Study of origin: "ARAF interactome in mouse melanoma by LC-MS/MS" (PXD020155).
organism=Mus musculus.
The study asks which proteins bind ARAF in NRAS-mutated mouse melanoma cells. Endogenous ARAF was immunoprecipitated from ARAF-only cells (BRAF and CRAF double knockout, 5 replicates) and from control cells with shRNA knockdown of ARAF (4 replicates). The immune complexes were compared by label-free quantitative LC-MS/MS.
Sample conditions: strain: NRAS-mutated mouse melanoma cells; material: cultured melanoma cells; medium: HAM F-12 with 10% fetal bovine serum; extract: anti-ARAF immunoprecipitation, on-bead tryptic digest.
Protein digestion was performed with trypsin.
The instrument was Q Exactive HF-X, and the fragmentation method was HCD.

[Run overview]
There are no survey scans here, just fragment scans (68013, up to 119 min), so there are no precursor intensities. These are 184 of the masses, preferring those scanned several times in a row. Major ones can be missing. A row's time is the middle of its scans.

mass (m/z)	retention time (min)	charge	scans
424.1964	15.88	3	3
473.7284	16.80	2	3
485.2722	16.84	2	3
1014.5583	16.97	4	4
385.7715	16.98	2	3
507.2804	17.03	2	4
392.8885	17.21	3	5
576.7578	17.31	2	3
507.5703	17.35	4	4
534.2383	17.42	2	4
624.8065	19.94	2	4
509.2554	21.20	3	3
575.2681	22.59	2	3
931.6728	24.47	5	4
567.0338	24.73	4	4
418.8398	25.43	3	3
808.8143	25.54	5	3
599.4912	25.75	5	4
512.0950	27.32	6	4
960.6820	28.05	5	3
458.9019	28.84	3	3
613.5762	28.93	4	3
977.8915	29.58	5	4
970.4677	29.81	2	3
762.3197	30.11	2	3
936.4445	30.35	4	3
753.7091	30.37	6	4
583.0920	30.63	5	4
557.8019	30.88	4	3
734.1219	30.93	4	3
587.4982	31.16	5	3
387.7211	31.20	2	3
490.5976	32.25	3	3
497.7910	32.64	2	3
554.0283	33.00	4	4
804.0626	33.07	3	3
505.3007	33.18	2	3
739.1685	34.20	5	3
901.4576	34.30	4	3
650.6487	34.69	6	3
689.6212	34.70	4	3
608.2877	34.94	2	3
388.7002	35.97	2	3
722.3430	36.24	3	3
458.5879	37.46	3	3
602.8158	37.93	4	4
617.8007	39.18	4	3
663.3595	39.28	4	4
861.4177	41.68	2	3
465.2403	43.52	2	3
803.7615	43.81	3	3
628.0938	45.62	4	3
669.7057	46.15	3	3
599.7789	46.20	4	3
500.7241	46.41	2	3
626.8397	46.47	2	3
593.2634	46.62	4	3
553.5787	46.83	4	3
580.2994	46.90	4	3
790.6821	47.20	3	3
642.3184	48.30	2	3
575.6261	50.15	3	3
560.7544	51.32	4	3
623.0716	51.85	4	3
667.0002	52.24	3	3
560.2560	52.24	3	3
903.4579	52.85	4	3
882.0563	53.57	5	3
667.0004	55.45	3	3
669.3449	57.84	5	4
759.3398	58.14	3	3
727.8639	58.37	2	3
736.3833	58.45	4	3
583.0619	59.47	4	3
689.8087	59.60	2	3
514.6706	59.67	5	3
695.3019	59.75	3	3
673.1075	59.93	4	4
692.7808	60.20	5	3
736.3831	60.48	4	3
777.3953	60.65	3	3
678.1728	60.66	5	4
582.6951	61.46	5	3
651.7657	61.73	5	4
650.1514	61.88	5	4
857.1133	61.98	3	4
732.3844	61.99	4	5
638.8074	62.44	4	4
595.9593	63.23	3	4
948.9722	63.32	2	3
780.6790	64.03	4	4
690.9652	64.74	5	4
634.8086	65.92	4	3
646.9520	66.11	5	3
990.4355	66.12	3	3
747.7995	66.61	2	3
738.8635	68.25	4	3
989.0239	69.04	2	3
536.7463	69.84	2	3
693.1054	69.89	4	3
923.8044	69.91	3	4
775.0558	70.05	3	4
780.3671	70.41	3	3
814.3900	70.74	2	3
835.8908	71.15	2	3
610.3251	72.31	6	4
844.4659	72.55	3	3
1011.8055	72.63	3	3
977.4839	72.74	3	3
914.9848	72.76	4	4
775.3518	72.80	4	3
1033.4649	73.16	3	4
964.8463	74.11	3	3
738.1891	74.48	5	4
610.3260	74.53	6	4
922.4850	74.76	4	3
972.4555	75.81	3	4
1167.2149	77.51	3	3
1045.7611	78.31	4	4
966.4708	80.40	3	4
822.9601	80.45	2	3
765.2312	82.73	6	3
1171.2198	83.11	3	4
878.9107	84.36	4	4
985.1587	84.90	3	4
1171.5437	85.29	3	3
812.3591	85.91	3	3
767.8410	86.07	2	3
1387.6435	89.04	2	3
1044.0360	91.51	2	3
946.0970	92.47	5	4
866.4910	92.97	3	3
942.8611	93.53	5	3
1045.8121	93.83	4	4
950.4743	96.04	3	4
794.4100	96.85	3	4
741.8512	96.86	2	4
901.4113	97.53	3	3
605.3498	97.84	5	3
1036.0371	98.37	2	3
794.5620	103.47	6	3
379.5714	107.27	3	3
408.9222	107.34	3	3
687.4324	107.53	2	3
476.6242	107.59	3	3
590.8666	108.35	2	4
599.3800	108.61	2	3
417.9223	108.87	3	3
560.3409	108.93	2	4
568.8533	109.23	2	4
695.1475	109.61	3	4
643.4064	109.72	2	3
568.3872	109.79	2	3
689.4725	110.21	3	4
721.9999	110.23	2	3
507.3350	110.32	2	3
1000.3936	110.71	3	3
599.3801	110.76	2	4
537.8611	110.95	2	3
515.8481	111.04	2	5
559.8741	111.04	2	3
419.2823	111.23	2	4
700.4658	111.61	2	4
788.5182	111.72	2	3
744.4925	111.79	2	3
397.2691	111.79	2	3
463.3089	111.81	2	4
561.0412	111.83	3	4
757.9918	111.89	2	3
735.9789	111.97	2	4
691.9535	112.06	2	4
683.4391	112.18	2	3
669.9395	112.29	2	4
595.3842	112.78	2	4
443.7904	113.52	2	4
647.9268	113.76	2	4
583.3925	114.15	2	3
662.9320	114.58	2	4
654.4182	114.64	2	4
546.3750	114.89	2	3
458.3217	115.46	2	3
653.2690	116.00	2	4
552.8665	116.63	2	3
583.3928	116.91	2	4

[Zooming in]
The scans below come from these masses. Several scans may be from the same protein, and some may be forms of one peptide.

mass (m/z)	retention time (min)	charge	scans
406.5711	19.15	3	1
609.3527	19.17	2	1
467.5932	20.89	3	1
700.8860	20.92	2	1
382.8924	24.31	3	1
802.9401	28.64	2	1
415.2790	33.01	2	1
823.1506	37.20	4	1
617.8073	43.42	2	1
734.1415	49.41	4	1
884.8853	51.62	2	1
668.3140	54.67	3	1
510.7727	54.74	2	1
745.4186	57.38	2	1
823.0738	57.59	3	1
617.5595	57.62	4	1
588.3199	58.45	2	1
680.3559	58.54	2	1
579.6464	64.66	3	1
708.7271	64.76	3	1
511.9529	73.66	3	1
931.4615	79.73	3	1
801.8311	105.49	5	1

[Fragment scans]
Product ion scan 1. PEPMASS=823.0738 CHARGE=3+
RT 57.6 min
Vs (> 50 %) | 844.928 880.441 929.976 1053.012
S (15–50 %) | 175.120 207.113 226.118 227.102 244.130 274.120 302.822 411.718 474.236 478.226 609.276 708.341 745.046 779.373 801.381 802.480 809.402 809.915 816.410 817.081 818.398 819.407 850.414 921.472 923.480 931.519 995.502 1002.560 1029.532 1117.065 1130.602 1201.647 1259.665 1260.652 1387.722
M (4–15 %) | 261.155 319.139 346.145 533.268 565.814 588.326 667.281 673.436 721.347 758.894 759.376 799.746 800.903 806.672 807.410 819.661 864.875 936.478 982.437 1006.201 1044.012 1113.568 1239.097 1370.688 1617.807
Top hit: AYKDMVAATEQEQAEEALRSVK 99%
Annotation:
207.11,a2
244.13,internal KD
346.15,internal DMV
474.24,internal KDMV
478.23,b4
565.81,y10 2+
609.28,b5
673.44,y6
708.34,b6
745.05,y20 3+
758.89,y13 2+
779.37,b7
800.90,y14-NH3 2+
802.48,y7
809.40,y14 2+
817.08,p-H2O 3+
844.93,y15 2+
850.41,b8
880.44,y16 2+
921.47,y17-NH3 2+
929.98,y17 2+
931.52,y8
995.50,y18 2+
1002.56,y9
1044.01,y19-H2O 2+
1053.01,y19 2+
1117.07,y20 2+
1130.60,y10
1259.67,y11
1370.69,y12-NH3
1387.72,y12
1617.81,y14

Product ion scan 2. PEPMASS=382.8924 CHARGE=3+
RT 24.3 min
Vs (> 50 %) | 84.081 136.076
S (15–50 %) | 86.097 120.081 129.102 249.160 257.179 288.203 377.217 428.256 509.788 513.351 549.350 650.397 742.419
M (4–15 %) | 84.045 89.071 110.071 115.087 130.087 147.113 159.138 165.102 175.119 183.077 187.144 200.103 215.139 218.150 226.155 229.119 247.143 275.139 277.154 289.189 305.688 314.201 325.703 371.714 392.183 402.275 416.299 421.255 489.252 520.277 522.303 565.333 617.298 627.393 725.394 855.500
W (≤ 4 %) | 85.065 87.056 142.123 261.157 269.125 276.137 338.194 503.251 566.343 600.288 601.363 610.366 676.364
Top hit: KYIDNPKLR 99%
Annotation:
84.08,imm K-NH3
86.10,imm L/I
87.06,imm N
136.08,imm Y
175.12,y1
226.16,internal PK
229.12,internal ID
249.16,internal YI-CO
257.18,y4 2+
275.14,b2-NH3
277.15,internal YI
288.20,y2
305.69,y5-NH3 2+
314.20,y5 2+
371.71,y6 2+
377.22,p-NH3 3+
392.18,internal YID
416.30,y3
428.26,y7 2+
503.25,b4-NH3
509.79,y8 2+
513.35,y4
520.28,b4
610.37,y5-NH3
617.30,b5-NH3
627.39,y5
725.39,y6-NH3
742.42,y6
855.50,y7

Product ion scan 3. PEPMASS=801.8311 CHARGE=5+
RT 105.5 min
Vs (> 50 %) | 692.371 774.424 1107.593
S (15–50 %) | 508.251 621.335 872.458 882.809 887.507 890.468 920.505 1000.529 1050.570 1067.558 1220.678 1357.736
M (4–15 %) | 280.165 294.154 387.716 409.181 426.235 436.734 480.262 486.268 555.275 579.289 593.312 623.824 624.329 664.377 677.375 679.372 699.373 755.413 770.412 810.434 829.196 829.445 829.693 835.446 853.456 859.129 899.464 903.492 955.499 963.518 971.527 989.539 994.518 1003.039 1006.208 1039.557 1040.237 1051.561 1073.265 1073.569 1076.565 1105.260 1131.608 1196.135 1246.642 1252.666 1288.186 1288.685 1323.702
Top hit: GHVDVLAPTVQELAALEKEAQTSFLHLGYLPNQLFR 99%
Annotation:
294.15,b3
387.72,y6 2+
409.18,b4
426.24,internal PTVQ
436.73,b9-H2O 2+
486.27,b10-H2O 2+
508.25,b5
555.28,internal PTVQE
621.34,b6
623.82,b12 2+
624.33,b12 2+ 13C
664.38,a7
677.38,y5
679.37,y11 2+
692.37,b7
774.42,y6
835.45,y21 3+
859.13,y22 3+
872.46,b17 2+
882.81,y23 3+
887.51,y7
890.47,b9
903.49,y15 2+
920.51,y24 3+
963.52,y25 3+
971.53,b10-H2O
989.54,b10
994.52,y17-NH3 2+
1003.04,y17 2+
1006.21,y26 3+
1050.57,y8
1067.56,y18 2+
1105.26,y29 3+
1107.59,y9
1131.61,y19 2+
1196.14,y20 2+
1220.68,y10
1246.64,b12
1252.67,y21 2+
1288.19,y22 2+
1288.69,y22 2+ 13C
1323.70,y23 2+
1357.74,y11

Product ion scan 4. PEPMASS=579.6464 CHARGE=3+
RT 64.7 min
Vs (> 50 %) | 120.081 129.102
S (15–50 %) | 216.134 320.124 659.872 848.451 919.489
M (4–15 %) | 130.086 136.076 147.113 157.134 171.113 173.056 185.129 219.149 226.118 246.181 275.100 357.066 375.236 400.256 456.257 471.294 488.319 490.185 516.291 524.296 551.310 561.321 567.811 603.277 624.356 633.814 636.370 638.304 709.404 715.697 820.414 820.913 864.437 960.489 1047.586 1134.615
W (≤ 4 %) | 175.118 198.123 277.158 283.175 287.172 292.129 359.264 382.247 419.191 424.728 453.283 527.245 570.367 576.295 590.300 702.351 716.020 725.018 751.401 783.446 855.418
Top hit: DGFVALSKAPDNYIVK 99%
Annotation:
120.08,imm F
129.10,y1-H2O
130.09,y1-NH3
136.08,imm Y
147.11,y1
157.13,internal AL-CO
171.11,internal VA
173.06,b2
185.13,internal AL
198.12,internal SK-H2O
216.13,internal SK
246.18,y2
287.17,internal SKA
292.13,a3
320.12,b3
359.26,y3
400.26,internal ALSK
419.19,b4
424.73,y7 2+
524.30,y9 2+
567.81,y10 2+
603.28,internal PDNYI
624.36,y11 2+
636.37,y5
659.87,y12 2+
709.40,y13 2+
751.40,y6
848.45,y7
919.49,y8
1047.59,y9
1134.62,y10

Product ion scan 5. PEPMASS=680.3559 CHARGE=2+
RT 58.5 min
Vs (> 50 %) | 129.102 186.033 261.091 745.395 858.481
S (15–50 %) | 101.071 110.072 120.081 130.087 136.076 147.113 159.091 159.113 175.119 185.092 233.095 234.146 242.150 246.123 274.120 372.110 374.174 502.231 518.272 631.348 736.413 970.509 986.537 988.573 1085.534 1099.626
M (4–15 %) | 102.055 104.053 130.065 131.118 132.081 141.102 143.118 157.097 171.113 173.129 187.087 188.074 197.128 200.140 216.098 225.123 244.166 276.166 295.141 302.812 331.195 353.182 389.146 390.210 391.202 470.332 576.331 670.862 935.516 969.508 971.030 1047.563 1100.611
Top hit: MELQINIQNTR 99%
Annotation:
101.07,imm Q
102.06,imm E
104.05,imm M
175.12,y1
233.10,a2
261.09,b2
276.17,y2
374.17,b3
390.21,y3
502.23,b4
518.27,y4
631.35,y5
745.40,y6
858.48,y7
969.51,y8-NH3
970.51,b8
986.54,y8
1099.63,y9

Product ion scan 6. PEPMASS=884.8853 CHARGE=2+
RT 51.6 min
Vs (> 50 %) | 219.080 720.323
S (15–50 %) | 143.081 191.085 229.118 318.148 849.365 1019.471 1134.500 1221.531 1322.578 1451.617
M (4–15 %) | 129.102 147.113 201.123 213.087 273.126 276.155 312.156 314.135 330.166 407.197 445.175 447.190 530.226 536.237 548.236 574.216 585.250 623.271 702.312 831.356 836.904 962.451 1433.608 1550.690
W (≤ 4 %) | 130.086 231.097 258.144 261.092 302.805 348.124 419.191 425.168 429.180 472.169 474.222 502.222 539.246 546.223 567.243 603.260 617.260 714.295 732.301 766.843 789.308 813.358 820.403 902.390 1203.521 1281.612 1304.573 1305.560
Top hit: SMVETSDGLEPSEMEK 99%
Annotation:
129.10,y1-H2O
130.09,y1-NH3
147.11,y1
191.09,a2
201.12,internal VE-CO
213.09,internal ET-H2O
219.08,b2
229.12,internal VE
231.10,internal ET
258.14,y2-H2O
261.09,internal EM
276.16,y2
312.16,internal VET-H2O
314.14,internal EPS
318.15,b3
330.17,internal VET
348.12,internal SEM
407.20,y3
429.18,b4-H2O
445.18,internal PSEM
447.19,b4
530.23,b5-H2O
536.24,y4
548.24,b5
574.22,internal PSEME
617.26,b6-H2O
623.27,y5
702.31,y6-H2O
720.32,y6
766.84,y14-H2O 2+
789.31,b8-H2O
831.36,y7-H2O
849.37,y7
902.39,b9-H2O
962.45,y8
1019.47,y9
1134.50,y10
1203.52,y11-H2O
1221.53,y11
1304.57,y12-H2O
1305.56,y12-NH3
1322.58,y12
1433.61,y13-H2O
1451.62,y13
1550.69,y14

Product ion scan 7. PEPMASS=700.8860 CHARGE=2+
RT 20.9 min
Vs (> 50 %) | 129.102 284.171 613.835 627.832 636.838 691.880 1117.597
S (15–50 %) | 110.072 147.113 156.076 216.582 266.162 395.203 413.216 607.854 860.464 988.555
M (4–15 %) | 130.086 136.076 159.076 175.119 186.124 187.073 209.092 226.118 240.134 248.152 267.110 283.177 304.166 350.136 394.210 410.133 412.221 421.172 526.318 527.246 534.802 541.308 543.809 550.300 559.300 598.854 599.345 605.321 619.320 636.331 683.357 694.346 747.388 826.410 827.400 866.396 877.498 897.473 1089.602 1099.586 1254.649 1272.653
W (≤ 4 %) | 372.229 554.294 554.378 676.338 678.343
Top hit: GEYAVRAIKEHK 99%
Annotation:
110.07,imm H
129.10,y1-H2O
130.09,y1-NH3
136.08,imm Y
147.11,y1
159.08,a2
187.07,b2
266.16,y2-H2O
267.11,internal EH
284.17,y2
350.14,b3
395.20,y3-H2O
413.22,y3
421.17,b4
526.32,y9 2+
541.31,y4
550.30,b10-H2O 2+
559.30,b10 2+
598.85,y10-H2O 2+
599.35,y10-NH3 2+
607.85,y10 2+
619.32,b11-NH3 2+
627.83,b11 2+
676.34,b6
691.88,p-H2O 2+
747.39,b7
860.46,b8
988.56,b9
1089.60,a10
1099.59,b10-H2O
1117.60,b10
1254.65,b11

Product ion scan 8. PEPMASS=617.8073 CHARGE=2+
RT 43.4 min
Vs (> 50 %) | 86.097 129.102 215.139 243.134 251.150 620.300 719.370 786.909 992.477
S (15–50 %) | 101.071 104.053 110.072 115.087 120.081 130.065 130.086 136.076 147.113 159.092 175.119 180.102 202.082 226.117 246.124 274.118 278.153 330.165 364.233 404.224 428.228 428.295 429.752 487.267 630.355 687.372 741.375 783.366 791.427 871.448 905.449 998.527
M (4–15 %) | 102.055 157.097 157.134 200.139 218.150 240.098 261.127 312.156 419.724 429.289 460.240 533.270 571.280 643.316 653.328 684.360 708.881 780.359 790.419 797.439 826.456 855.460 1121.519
Top hit: IESWVSETQR 99%
Annotation:
86.10,imm L/I
101.07,imm Q
102.06,imm E
159.09,imm W
175.12,y1
215.14,a2
243.13,b2
312.16,b3-H2O
330.17,b3
404.22,y3
533.27,y4
620.30,y5
719.37,y6
905.45,y7
992.48,y8
1121.52,y9

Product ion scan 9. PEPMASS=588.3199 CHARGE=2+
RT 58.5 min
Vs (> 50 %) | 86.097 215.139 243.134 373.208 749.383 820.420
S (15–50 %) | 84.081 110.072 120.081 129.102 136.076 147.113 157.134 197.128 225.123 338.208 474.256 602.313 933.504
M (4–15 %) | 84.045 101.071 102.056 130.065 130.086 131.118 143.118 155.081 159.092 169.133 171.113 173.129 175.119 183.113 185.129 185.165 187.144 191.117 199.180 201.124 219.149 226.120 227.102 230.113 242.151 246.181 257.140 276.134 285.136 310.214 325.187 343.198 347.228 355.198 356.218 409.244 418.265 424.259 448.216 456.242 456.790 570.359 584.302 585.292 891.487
Top hit: ELLAFQTPEK 99%
Annotation:
84.05,imm E-H2O
84.08,imm K-NH3
86.10,imm L/I
101.07,imm Q
102.06,a1
120.08,imm F
129.10,y1-H2O
130.09,y1-NH3
147.11,y1
157.13,internal LA-CO
185.13,internal LA
215.14,a2
225.12,b2-H2O
227.10,internal PE
230.11,internal QT
243.13,b2
276.13,internal FQ
338.21,b3-H2O
355.20,y3-H2O
356.22,b3
373.21,y3
409.24,b4-H2O
448.22,internal AFQT
456.24,y4-H2O
474.26,y4
584.30,y5-H2O
585.29,y5-NH3
602.31,y5
749.38,y6
820.42,y7
933.50,y8

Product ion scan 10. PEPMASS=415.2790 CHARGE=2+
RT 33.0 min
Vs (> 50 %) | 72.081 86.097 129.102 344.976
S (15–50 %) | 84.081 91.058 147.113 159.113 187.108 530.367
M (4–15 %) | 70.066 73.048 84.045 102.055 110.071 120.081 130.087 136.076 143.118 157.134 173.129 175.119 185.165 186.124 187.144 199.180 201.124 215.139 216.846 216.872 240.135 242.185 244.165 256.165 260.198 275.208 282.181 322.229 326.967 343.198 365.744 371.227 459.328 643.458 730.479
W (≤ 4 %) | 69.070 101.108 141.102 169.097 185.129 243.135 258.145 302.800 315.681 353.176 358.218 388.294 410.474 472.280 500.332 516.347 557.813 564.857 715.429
Top hit: KEIAKLK 90%
Annotation:
84.05,imm E-H2O
84.08,imm K-NH3
86.10,imm L/I
101.11,a1
102.06,imm E
129.10,y1-H2O
130.09,y1-NH3
147.11,y1
240.14,b2-H2O
242.19,y2-H2O
258.15,b2
260.20,y2
371.23,b3
388.29,y3
459.33,y4

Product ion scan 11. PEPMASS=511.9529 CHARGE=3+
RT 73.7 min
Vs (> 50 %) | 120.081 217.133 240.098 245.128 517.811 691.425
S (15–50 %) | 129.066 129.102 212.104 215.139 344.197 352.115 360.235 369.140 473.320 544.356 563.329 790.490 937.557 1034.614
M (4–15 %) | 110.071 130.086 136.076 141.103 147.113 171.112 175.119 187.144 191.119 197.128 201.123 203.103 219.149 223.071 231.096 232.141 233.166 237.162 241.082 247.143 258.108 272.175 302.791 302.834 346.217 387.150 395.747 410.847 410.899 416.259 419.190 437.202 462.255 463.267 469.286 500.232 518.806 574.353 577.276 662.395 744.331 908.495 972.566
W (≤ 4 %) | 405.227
Top hit: EQEIPFVFALGRK 99%
Annotation:
120.08,imm F
129.10,y1-H2O
130.09,y1-NH3
147.11,y1
171.11,internal LG
217.13,internal PF-CO
219.15,internal FV-CO
237.16,y4 2+
240.10,b2-H2O
241.08,b2-NH3
245.13,internal PF
247.14,internal FV
258.11,b2
344.20,internal PFV
346.22,y6 2+
360.24,y3
369.14,b3-H2O
387.15,b3
395.75,y7 2+
469.29,y8 2+
473.32,y4
500.23,b4
517.81,y9 2+
544.36,y5
574.35,y10 2+
691.43,y6
790.49,y7
937.56,y8
1034.61,y9

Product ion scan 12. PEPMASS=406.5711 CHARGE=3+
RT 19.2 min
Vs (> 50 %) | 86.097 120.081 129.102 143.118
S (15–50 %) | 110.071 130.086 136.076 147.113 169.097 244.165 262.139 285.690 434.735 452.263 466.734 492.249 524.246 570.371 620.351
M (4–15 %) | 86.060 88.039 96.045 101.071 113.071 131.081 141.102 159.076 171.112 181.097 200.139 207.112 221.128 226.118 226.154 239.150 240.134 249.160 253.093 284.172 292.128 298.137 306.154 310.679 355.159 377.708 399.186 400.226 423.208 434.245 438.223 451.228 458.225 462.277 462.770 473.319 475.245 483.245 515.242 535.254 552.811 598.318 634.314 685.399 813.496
Top hit: IYQKDPVRAK 99%
Annotation:
86.10,imm L/I
88.04,imm D
101.07,imm Q
129.10,y1-H2O
130.09,y1-NH3
136.08,imm Y
147.11,y1
200.14,y2-H2O
249.16,a2
285.69,y5 2+
462.28,y8-H2O 2+
462.77,y8-NH3 2+
473.32,y4
535.25,internal YQKD
552.81,y9 2+
570.37,y5
685.40,y6
813.50,y7

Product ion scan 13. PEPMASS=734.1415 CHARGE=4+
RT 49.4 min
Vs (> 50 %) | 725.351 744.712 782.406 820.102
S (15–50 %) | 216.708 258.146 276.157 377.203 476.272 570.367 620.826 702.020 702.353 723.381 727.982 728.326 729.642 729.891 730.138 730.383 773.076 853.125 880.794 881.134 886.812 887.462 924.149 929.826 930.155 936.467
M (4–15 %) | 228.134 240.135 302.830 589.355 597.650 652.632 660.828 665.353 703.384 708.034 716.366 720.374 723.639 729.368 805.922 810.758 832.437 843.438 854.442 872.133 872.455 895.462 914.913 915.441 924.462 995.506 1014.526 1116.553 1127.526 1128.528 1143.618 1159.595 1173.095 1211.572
Top hit: ASNRRPSVYLPTREYPSEQIIVTEK 90%
Annotation:
228.13,b6 3+
258.15,y2-H2O
276.16,y2
377.20,y3
476.27,y4
589.36,y5
597.65,b15 3+
665.35,b6-NH3
702.02,b18 3+
702.35,b18 3+ 13C
729.64,p-H2O 4+
729.89,p-NH3 4+
730.14,p-NH3 4+ 13C
730.38,p-NH3 4+ 13C2
744.71,b19 3+
782.41,b20 3+
805.92,b14-NH3 2+
820.10,b21 3+
853.13,b22 3+
886.81,b23 3+
887.46,b15-NH3 2+
895.46,y15 2+
929.83,b24 3+
930.16,b24 3+ 13C
1014.53,b9-NH3
1116.55,b19 2+
1143.62,y10
1173.10,b20 2+

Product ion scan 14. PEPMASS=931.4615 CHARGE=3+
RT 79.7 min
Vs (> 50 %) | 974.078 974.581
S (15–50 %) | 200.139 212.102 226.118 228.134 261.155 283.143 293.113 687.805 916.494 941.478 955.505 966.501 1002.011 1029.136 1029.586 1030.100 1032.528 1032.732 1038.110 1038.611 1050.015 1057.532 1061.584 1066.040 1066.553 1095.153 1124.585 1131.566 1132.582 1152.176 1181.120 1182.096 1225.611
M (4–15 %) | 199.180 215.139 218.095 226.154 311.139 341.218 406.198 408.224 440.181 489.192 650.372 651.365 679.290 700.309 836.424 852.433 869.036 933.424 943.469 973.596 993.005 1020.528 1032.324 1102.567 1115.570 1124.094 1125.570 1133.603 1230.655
Top hit: VGWSTMQASLDLGTDKFGFGFGGTGKK 90%
Annotation:
955.51,y10
966.50,y19 2+
993.01,y20-H2O 2+
1002.01,y20 2+
1050.02,b20 2+
1057.53,y21-NH3 2+
1066.04,y21 2+
1102.57,y11
1131.57,y22 2+
1182.10,y23 2+
1225.61,y24 2+
1230.66,y12

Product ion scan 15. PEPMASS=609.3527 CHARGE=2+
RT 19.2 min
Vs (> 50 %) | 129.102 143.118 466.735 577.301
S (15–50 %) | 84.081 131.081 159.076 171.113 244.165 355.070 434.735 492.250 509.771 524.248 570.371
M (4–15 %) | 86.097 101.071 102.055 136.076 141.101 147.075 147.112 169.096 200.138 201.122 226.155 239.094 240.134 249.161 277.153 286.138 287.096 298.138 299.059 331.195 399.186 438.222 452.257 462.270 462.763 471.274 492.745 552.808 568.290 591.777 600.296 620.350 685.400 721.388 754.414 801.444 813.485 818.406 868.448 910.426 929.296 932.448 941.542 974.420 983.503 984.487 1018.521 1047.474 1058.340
The same neutral mass as scan 12, in a different charge state and at about the same time. The peaks in common include scan 12's y1, y5, y6, y7 and y9 2+.
Top hit: IYQKDPVRAK 90%
Annotation:
84.08,imm K-NH3
86.10,imm L/I
101.07,imm Q
129.10,y1-H2O
136.08,imm Y
147.11,y1
200.14,y2-H2O
201.12,y2-NH3
249.16,a2
277.15,b2
462.27,y8-H2O 2+
462.76,y8-NH3 2+
471.27,y8 2+
552.81,y9 2+
570.37,y5
685.40,y6
813.49,y7
941.54,y8

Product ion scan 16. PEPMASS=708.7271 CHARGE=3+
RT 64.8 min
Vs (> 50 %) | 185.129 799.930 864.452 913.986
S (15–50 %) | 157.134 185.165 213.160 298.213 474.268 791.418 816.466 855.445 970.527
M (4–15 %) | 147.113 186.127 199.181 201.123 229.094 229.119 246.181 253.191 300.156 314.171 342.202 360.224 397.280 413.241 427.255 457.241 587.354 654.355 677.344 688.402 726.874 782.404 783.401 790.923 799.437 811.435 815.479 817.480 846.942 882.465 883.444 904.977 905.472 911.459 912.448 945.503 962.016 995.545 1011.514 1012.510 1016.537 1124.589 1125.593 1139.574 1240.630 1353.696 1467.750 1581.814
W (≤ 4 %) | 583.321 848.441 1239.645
Top hit: ALIVEPSRELAEQTLNNVK 99%
Annotation:
147.11,y1
157.13,a2
185.13,b2
185.17,internal IV-CO
201.12,internal VE-CO
213.16,internal IV
229.09,internal NN
229.12,internal VE
246.18,y2
298.21,b3
314.17,internal ELA
342.20,internal IVE
360.22,y3
397.28,b4
457.24,y4-NH3
474.27,y4
583.32,internal PSREL
587.35,y5
654.36,internal PSRELA
688.40,y6
790.92,y14-H2O 2+
791.42,y14-NH3 2+
799.44,y7-NH3
799.93,y14 2+
816.47,y7
855.45,y15-H2O 2+
864.45,y15 2+
904.98,y16-H2O 2+
905.47,y16-NH3 2+
913.99,y16 2+
945.50,y8
962.02,y17-NH3 2+
970.53,y17 2+
995.55,b9
1016.54,y9
1581.81,y14-NH3

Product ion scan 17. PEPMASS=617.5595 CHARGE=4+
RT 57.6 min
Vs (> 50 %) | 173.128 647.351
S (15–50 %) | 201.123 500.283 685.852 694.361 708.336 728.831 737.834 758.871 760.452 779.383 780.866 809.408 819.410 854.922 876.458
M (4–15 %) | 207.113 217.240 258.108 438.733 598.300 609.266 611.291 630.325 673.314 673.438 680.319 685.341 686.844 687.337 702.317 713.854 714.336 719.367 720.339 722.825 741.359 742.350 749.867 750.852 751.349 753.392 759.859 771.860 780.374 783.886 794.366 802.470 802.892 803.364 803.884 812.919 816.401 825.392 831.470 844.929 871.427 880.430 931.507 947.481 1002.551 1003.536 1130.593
The same neutral mass as scan 1, in a different charge state and at about the same time. The peaks in common include scan 1's y6, y7, y8, y9, y10, y14 2+, y15 2+ and y16 2+.
Top hit: AYKDMVAATEQEQAEEALRSVK 99%
Annotation:
207.11,a2
609.27,b5
630.33,y11 2+
673.44,y6
685.34,y12-H2O 2+
685.85,y12-NH3 2+
694.36,y12 2+
708.34,b6
741.36,b20 3+
749.87,y13-H2O 2+
758.87,y13 2+
759.86,b14-H2O 2+
779.38,b7
802.47,y7
809.41,y14 2+
844.93,y15 2+
871.43,y16-H2O 2+
880.43,y16 2+
931.51,y8
1002.55,y9
1130.59,y10

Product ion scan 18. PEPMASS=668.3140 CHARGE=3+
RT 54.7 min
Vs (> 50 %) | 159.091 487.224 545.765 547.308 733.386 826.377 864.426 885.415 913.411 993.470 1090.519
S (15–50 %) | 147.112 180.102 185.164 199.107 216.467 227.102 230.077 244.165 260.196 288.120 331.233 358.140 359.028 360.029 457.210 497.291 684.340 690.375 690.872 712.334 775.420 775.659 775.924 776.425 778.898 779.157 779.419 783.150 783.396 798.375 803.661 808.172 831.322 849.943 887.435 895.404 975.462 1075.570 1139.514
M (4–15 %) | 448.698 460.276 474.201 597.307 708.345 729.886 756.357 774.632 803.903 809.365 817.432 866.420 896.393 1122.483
Top hit: DNTRPGANSPEMWSEAIK 99%
Annotation:
147.11,y1
159.09,imm W
199.11,internal PE-CO
227.10,internal PE
230.08,b2
260.20,y2
288.12,internal SEA
331.23,y3
358.14,internal PEM
448.70,b9-NH3 2+
457.21,b9 2+
460.28,y4
474.20,internal WSEA
487.22,b4
545.77,y9 2+
547.31,y5
684.34,a7
712.33,b7
733.39,y6
826.38,b8
864.43,y7
885.42,a9
887.44,y16 2+
895.40,b9-H2O
913.41,b9
975.46,y8-H2O
993.47,y8
1090.52,y9
1122.48,b11-NH3
1139.51,b11

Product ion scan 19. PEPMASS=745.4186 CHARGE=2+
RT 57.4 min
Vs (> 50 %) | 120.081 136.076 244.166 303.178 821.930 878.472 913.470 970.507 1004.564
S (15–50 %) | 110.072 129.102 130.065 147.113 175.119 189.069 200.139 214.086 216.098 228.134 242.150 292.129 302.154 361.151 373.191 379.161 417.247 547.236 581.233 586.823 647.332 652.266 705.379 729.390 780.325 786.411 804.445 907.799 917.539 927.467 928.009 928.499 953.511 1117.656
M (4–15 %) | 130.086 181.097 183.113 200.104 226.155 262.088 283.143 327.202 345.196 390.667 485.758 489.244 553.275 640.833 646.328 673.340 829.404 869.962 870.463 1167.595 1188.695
Top hit: MGLAISLVATEKEK 99%
Annotation:
129.10,y1-H2O
130.09,y1-NH3
147.11,y1
189.07,b2
302.15,b3
345.20,a4
373.19,b4
705.38,y6
804.45,y7
917.54,y8
1004.56,y9
1117.66,y10
1188.70,y11

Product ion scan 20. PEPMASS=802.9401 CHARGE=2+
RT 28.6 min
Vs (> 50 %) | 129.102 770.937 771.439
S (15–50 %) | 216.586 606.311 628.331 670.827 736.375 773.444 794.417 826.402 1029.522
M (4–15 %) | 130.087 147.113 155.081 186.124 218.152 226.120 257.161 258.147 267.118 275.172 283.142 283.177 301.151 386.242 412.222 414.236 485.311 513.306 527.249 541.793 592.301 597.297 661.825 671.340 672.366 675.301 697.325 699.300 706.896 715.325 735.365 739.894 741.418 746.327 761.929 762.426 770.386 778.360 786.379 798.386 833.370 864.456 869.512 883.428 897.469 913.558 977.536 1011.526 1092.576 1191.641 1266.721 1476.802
Top hit: KGDIVDIKGM(ox)GTVQK 99%
Annotation:
129.10,y1-H2O
130.09,y1-NH3
147.11,y1
186.12,b2
257.16,y2-H2O
258.15,y2-NH3
275.17,y2
283.14,b3-H2O
301.15,b3
386.24,a4
414.24,b4
485.31,a5
513.31,b5
628.33,b6
672.37,y7-CH4SO
736.38,y7
741.42,b7
770.94,p-CH4SO 2+
771.44,p-CH4SO 2+ 13C
864.46,y8
869.51,b8
1092.58,y10
1191.64,y11

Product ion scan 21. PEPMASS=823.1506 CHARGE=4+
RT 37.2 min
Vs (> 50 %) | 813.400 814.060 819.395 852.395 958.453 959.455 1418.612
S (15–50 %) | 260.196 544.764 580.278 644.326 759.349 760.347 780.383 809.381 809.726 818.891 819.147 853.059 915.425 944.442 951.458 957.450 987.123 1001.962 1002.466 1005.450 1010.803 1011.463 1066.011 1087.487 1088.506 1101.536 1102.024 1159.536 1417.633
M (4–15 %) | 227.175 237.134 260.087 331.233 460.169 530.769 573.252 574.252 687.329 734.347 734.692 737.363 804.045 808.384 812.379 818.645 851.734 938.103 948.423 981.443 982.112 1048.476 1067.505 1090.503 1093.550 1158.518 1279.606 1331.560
Against scan 18, this peptide measures about 1286.65 Da heavier. Shared peaks include that scan's y2, y3 and y9.
Top hit: NHIRTDDVHAKDNTRPGANSPEMWSEAIK 90%
Annotation:
237.13,internal VH
260.20,y2
331.23,y3
544.76,b9 2+
580.28,b10 2+
644.33,b11 2+
734.69,y20 3+
737.36,b6
780.38,y21 3+
809.38,b14 2+
813.40,y22 3+
818.65,p-H2O 4+
818.89,p-NH3 4+
819.15,p-NH3 4+ 13C
819.40,p-NH3 4+ 13C2
851.73,y23 3+
852.40,b7
853.06,b23 3+
944.44,y17 2+
951.46,b8
987.12,b26 3+
1001.96,y18 2+
1002.47,y18 2+ 13C
1010.80,b27 3+
1048.48,b28 3+
1066.01,y19 2+
1088.51,b9
1090.50,y9
1101.54,y20 2+
1159.54,y10-H2O

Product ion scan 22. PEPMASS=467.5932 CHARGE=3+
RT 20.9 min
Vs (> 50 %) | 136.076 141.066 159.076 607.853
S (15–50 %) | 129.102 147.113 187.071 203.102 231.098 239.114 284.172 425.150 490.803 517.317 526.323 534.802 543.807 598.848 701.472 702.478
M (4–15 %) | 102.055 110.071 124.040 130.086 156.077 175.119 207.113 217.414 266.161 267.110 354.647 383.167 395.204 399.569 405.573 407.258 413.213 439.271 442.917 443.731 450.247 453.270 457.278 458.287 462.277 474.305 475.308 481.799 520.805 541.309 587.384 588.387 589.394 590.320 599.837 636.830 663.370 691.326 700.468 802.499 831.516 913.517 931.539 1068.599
The same neutral mass as scan 7, at another charge and at about the same time. Shared peaks include that scan's b2, y1, y2, y3, y4, y9 2+ and y10 2+.
Top hit: GEYAVRAIKEHK 99%
Annotation:
102.06,imm E
110.07,imm H
129.10,y1-H2O
130.09,y1-NH3
136.08,imm Y
147.11,y1
159.08,a2
187.07,b2
207.11,y3 2+
239.11,internal EH-CO
266.16,y2-H2O
267.11,internal EH
284.17,y2
395.20,y3-H2O
405.57,y10 3+
413.21,y3
481.80,y8-H2O 2+
490.80,y8 2+
517.32,y9-H2O 2+
526.32,y9 2+
541.31,y4
598.85,y10-H2O 2+
607.85,y10 2+
663.37,y11-H2O 2+

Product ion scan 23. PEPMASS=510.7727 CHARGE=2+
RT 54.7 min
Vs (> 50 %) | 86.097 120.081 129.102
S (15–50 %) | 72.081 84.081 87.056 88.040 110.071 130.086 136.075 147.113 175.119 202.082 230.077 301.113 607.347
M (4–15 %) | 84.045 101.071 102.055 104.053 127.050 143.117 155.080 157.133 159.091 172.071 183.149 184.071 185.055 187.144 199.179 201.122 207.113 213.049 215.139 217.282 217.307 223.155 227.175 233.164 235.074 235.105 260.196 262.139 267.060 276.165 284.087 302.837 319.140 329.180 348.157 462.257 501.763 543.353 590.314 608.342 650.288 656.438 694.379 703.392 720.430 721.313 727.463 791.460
Top hit: NDALSM(ox)IIK 99%
Annotation:
84.08,imm K-NH3
86.10,imm L/I
87.06,a1
88.04,imm D
104.05,imm M
129.10,y1-H2O
130.09,y1-NH3
147.11,y1
202.08,a2
213.05,b2-NH3
230.08,b2
260.20,y2
284.09,b3-NH3
301.11,b3
348.16,internal LSM(ox)
501.76,p-H2O 2+
543.35,y5-CH4SO
590.31,y5-NH3
607.35,y5
720.43,y6

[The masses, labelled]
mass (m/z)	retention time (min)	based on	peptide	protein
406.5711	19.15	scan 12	IYQKDPVRAK	Secisbp2l
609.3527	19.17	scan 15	IYQKDPVRAK	Secisbp2l
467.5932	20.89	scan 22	GEYAVRAIKEHK	Ddx1
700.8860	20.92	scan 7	GEYAVRAIKEHK	Ddx1
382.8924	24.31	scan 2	KYIDNPKLR	Ddx1
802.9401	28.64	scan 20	KGDIVDIKGM(ox)GTVQK	Rpl21
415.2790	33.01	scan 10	KEIAKLK	Secisbp2l (or a close relative)
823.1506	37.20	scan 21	NHIRTDDVHAKDNTRPGANSPEMWSEAIK	Ddx1
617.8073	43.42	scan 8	IESWVSETQR	Secisbp2l
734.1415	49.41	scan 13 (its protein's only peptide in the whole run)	ASNRRPSVYLPTREYPSEQIIVTEK	Dda1 (rests on one peptide)
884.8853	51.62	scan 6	SMVETSDGLEPSEMEK	Secisbp2l
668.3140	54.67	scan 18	DNTRPGANSPEMWSEAIK	Ddx1
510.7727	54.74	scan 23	NDALSM(ox)IIK	Usp9x
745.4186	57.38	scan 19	MGLAISLVATEKEK	Ddx1
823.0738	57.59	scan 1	AYKDMVAATEQEQAEEALRSVK	Secisbp2l
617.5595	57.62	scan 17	AYKDMVAATEQEQAEEALRSVK	Secisbp2l
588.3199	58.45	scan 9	ELLAFQTPEK	Usp9x
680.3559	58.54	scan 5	MELQINIQNTR	Arhgap10
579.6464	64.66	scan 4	DGFVALSKAPDNYIVK	Ddx1
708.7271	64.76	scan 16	ALIVEPSRELAEQTLNNVK	Ddx1
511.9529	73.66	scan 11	EQEIPFVFALGRK	Secisbp2l
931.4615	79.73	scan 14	VGWSTMQASLDLGTDKFGFGFGGTGKK	Ddx1
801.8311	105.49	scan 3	GHVDVLAPTVQELAALEKEAQTSFLHLGYLPNQLFR	Ddx1

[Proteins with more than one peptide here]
- Scans 1, 6, 8, 10, 11, 12, 15 and 17: 6 peptides of Selenocysteine insertion sequence-binding protein 2-like (Secisbp2l, Q6A098). These scans cover residues 559-565, 699-708, 760-772, 812-833, 875-890 and 1009-1018 of its 1086 residues. 1 of the peptides could also come from a close relative.
- Scans 2, 3, 4, 7, 14, 16, 18, 19, 21 and 22: 9 peptides of ATP-dependent RNA helicase DDX1 (Ddx1, Q91VR5). These scans cover residues 147-173, 253-268, 289-307, 311-319, 462-490, 494-505, 612-625 and 703-738 of its 740 residues.
- Scans 9 and 23: 2 peptides of Ubiquitin carboxyl-terminal hydrolase 9X (Usp9x, P70398). These scans cover residues 304-312 and 1436-1445 of its 2559 residues.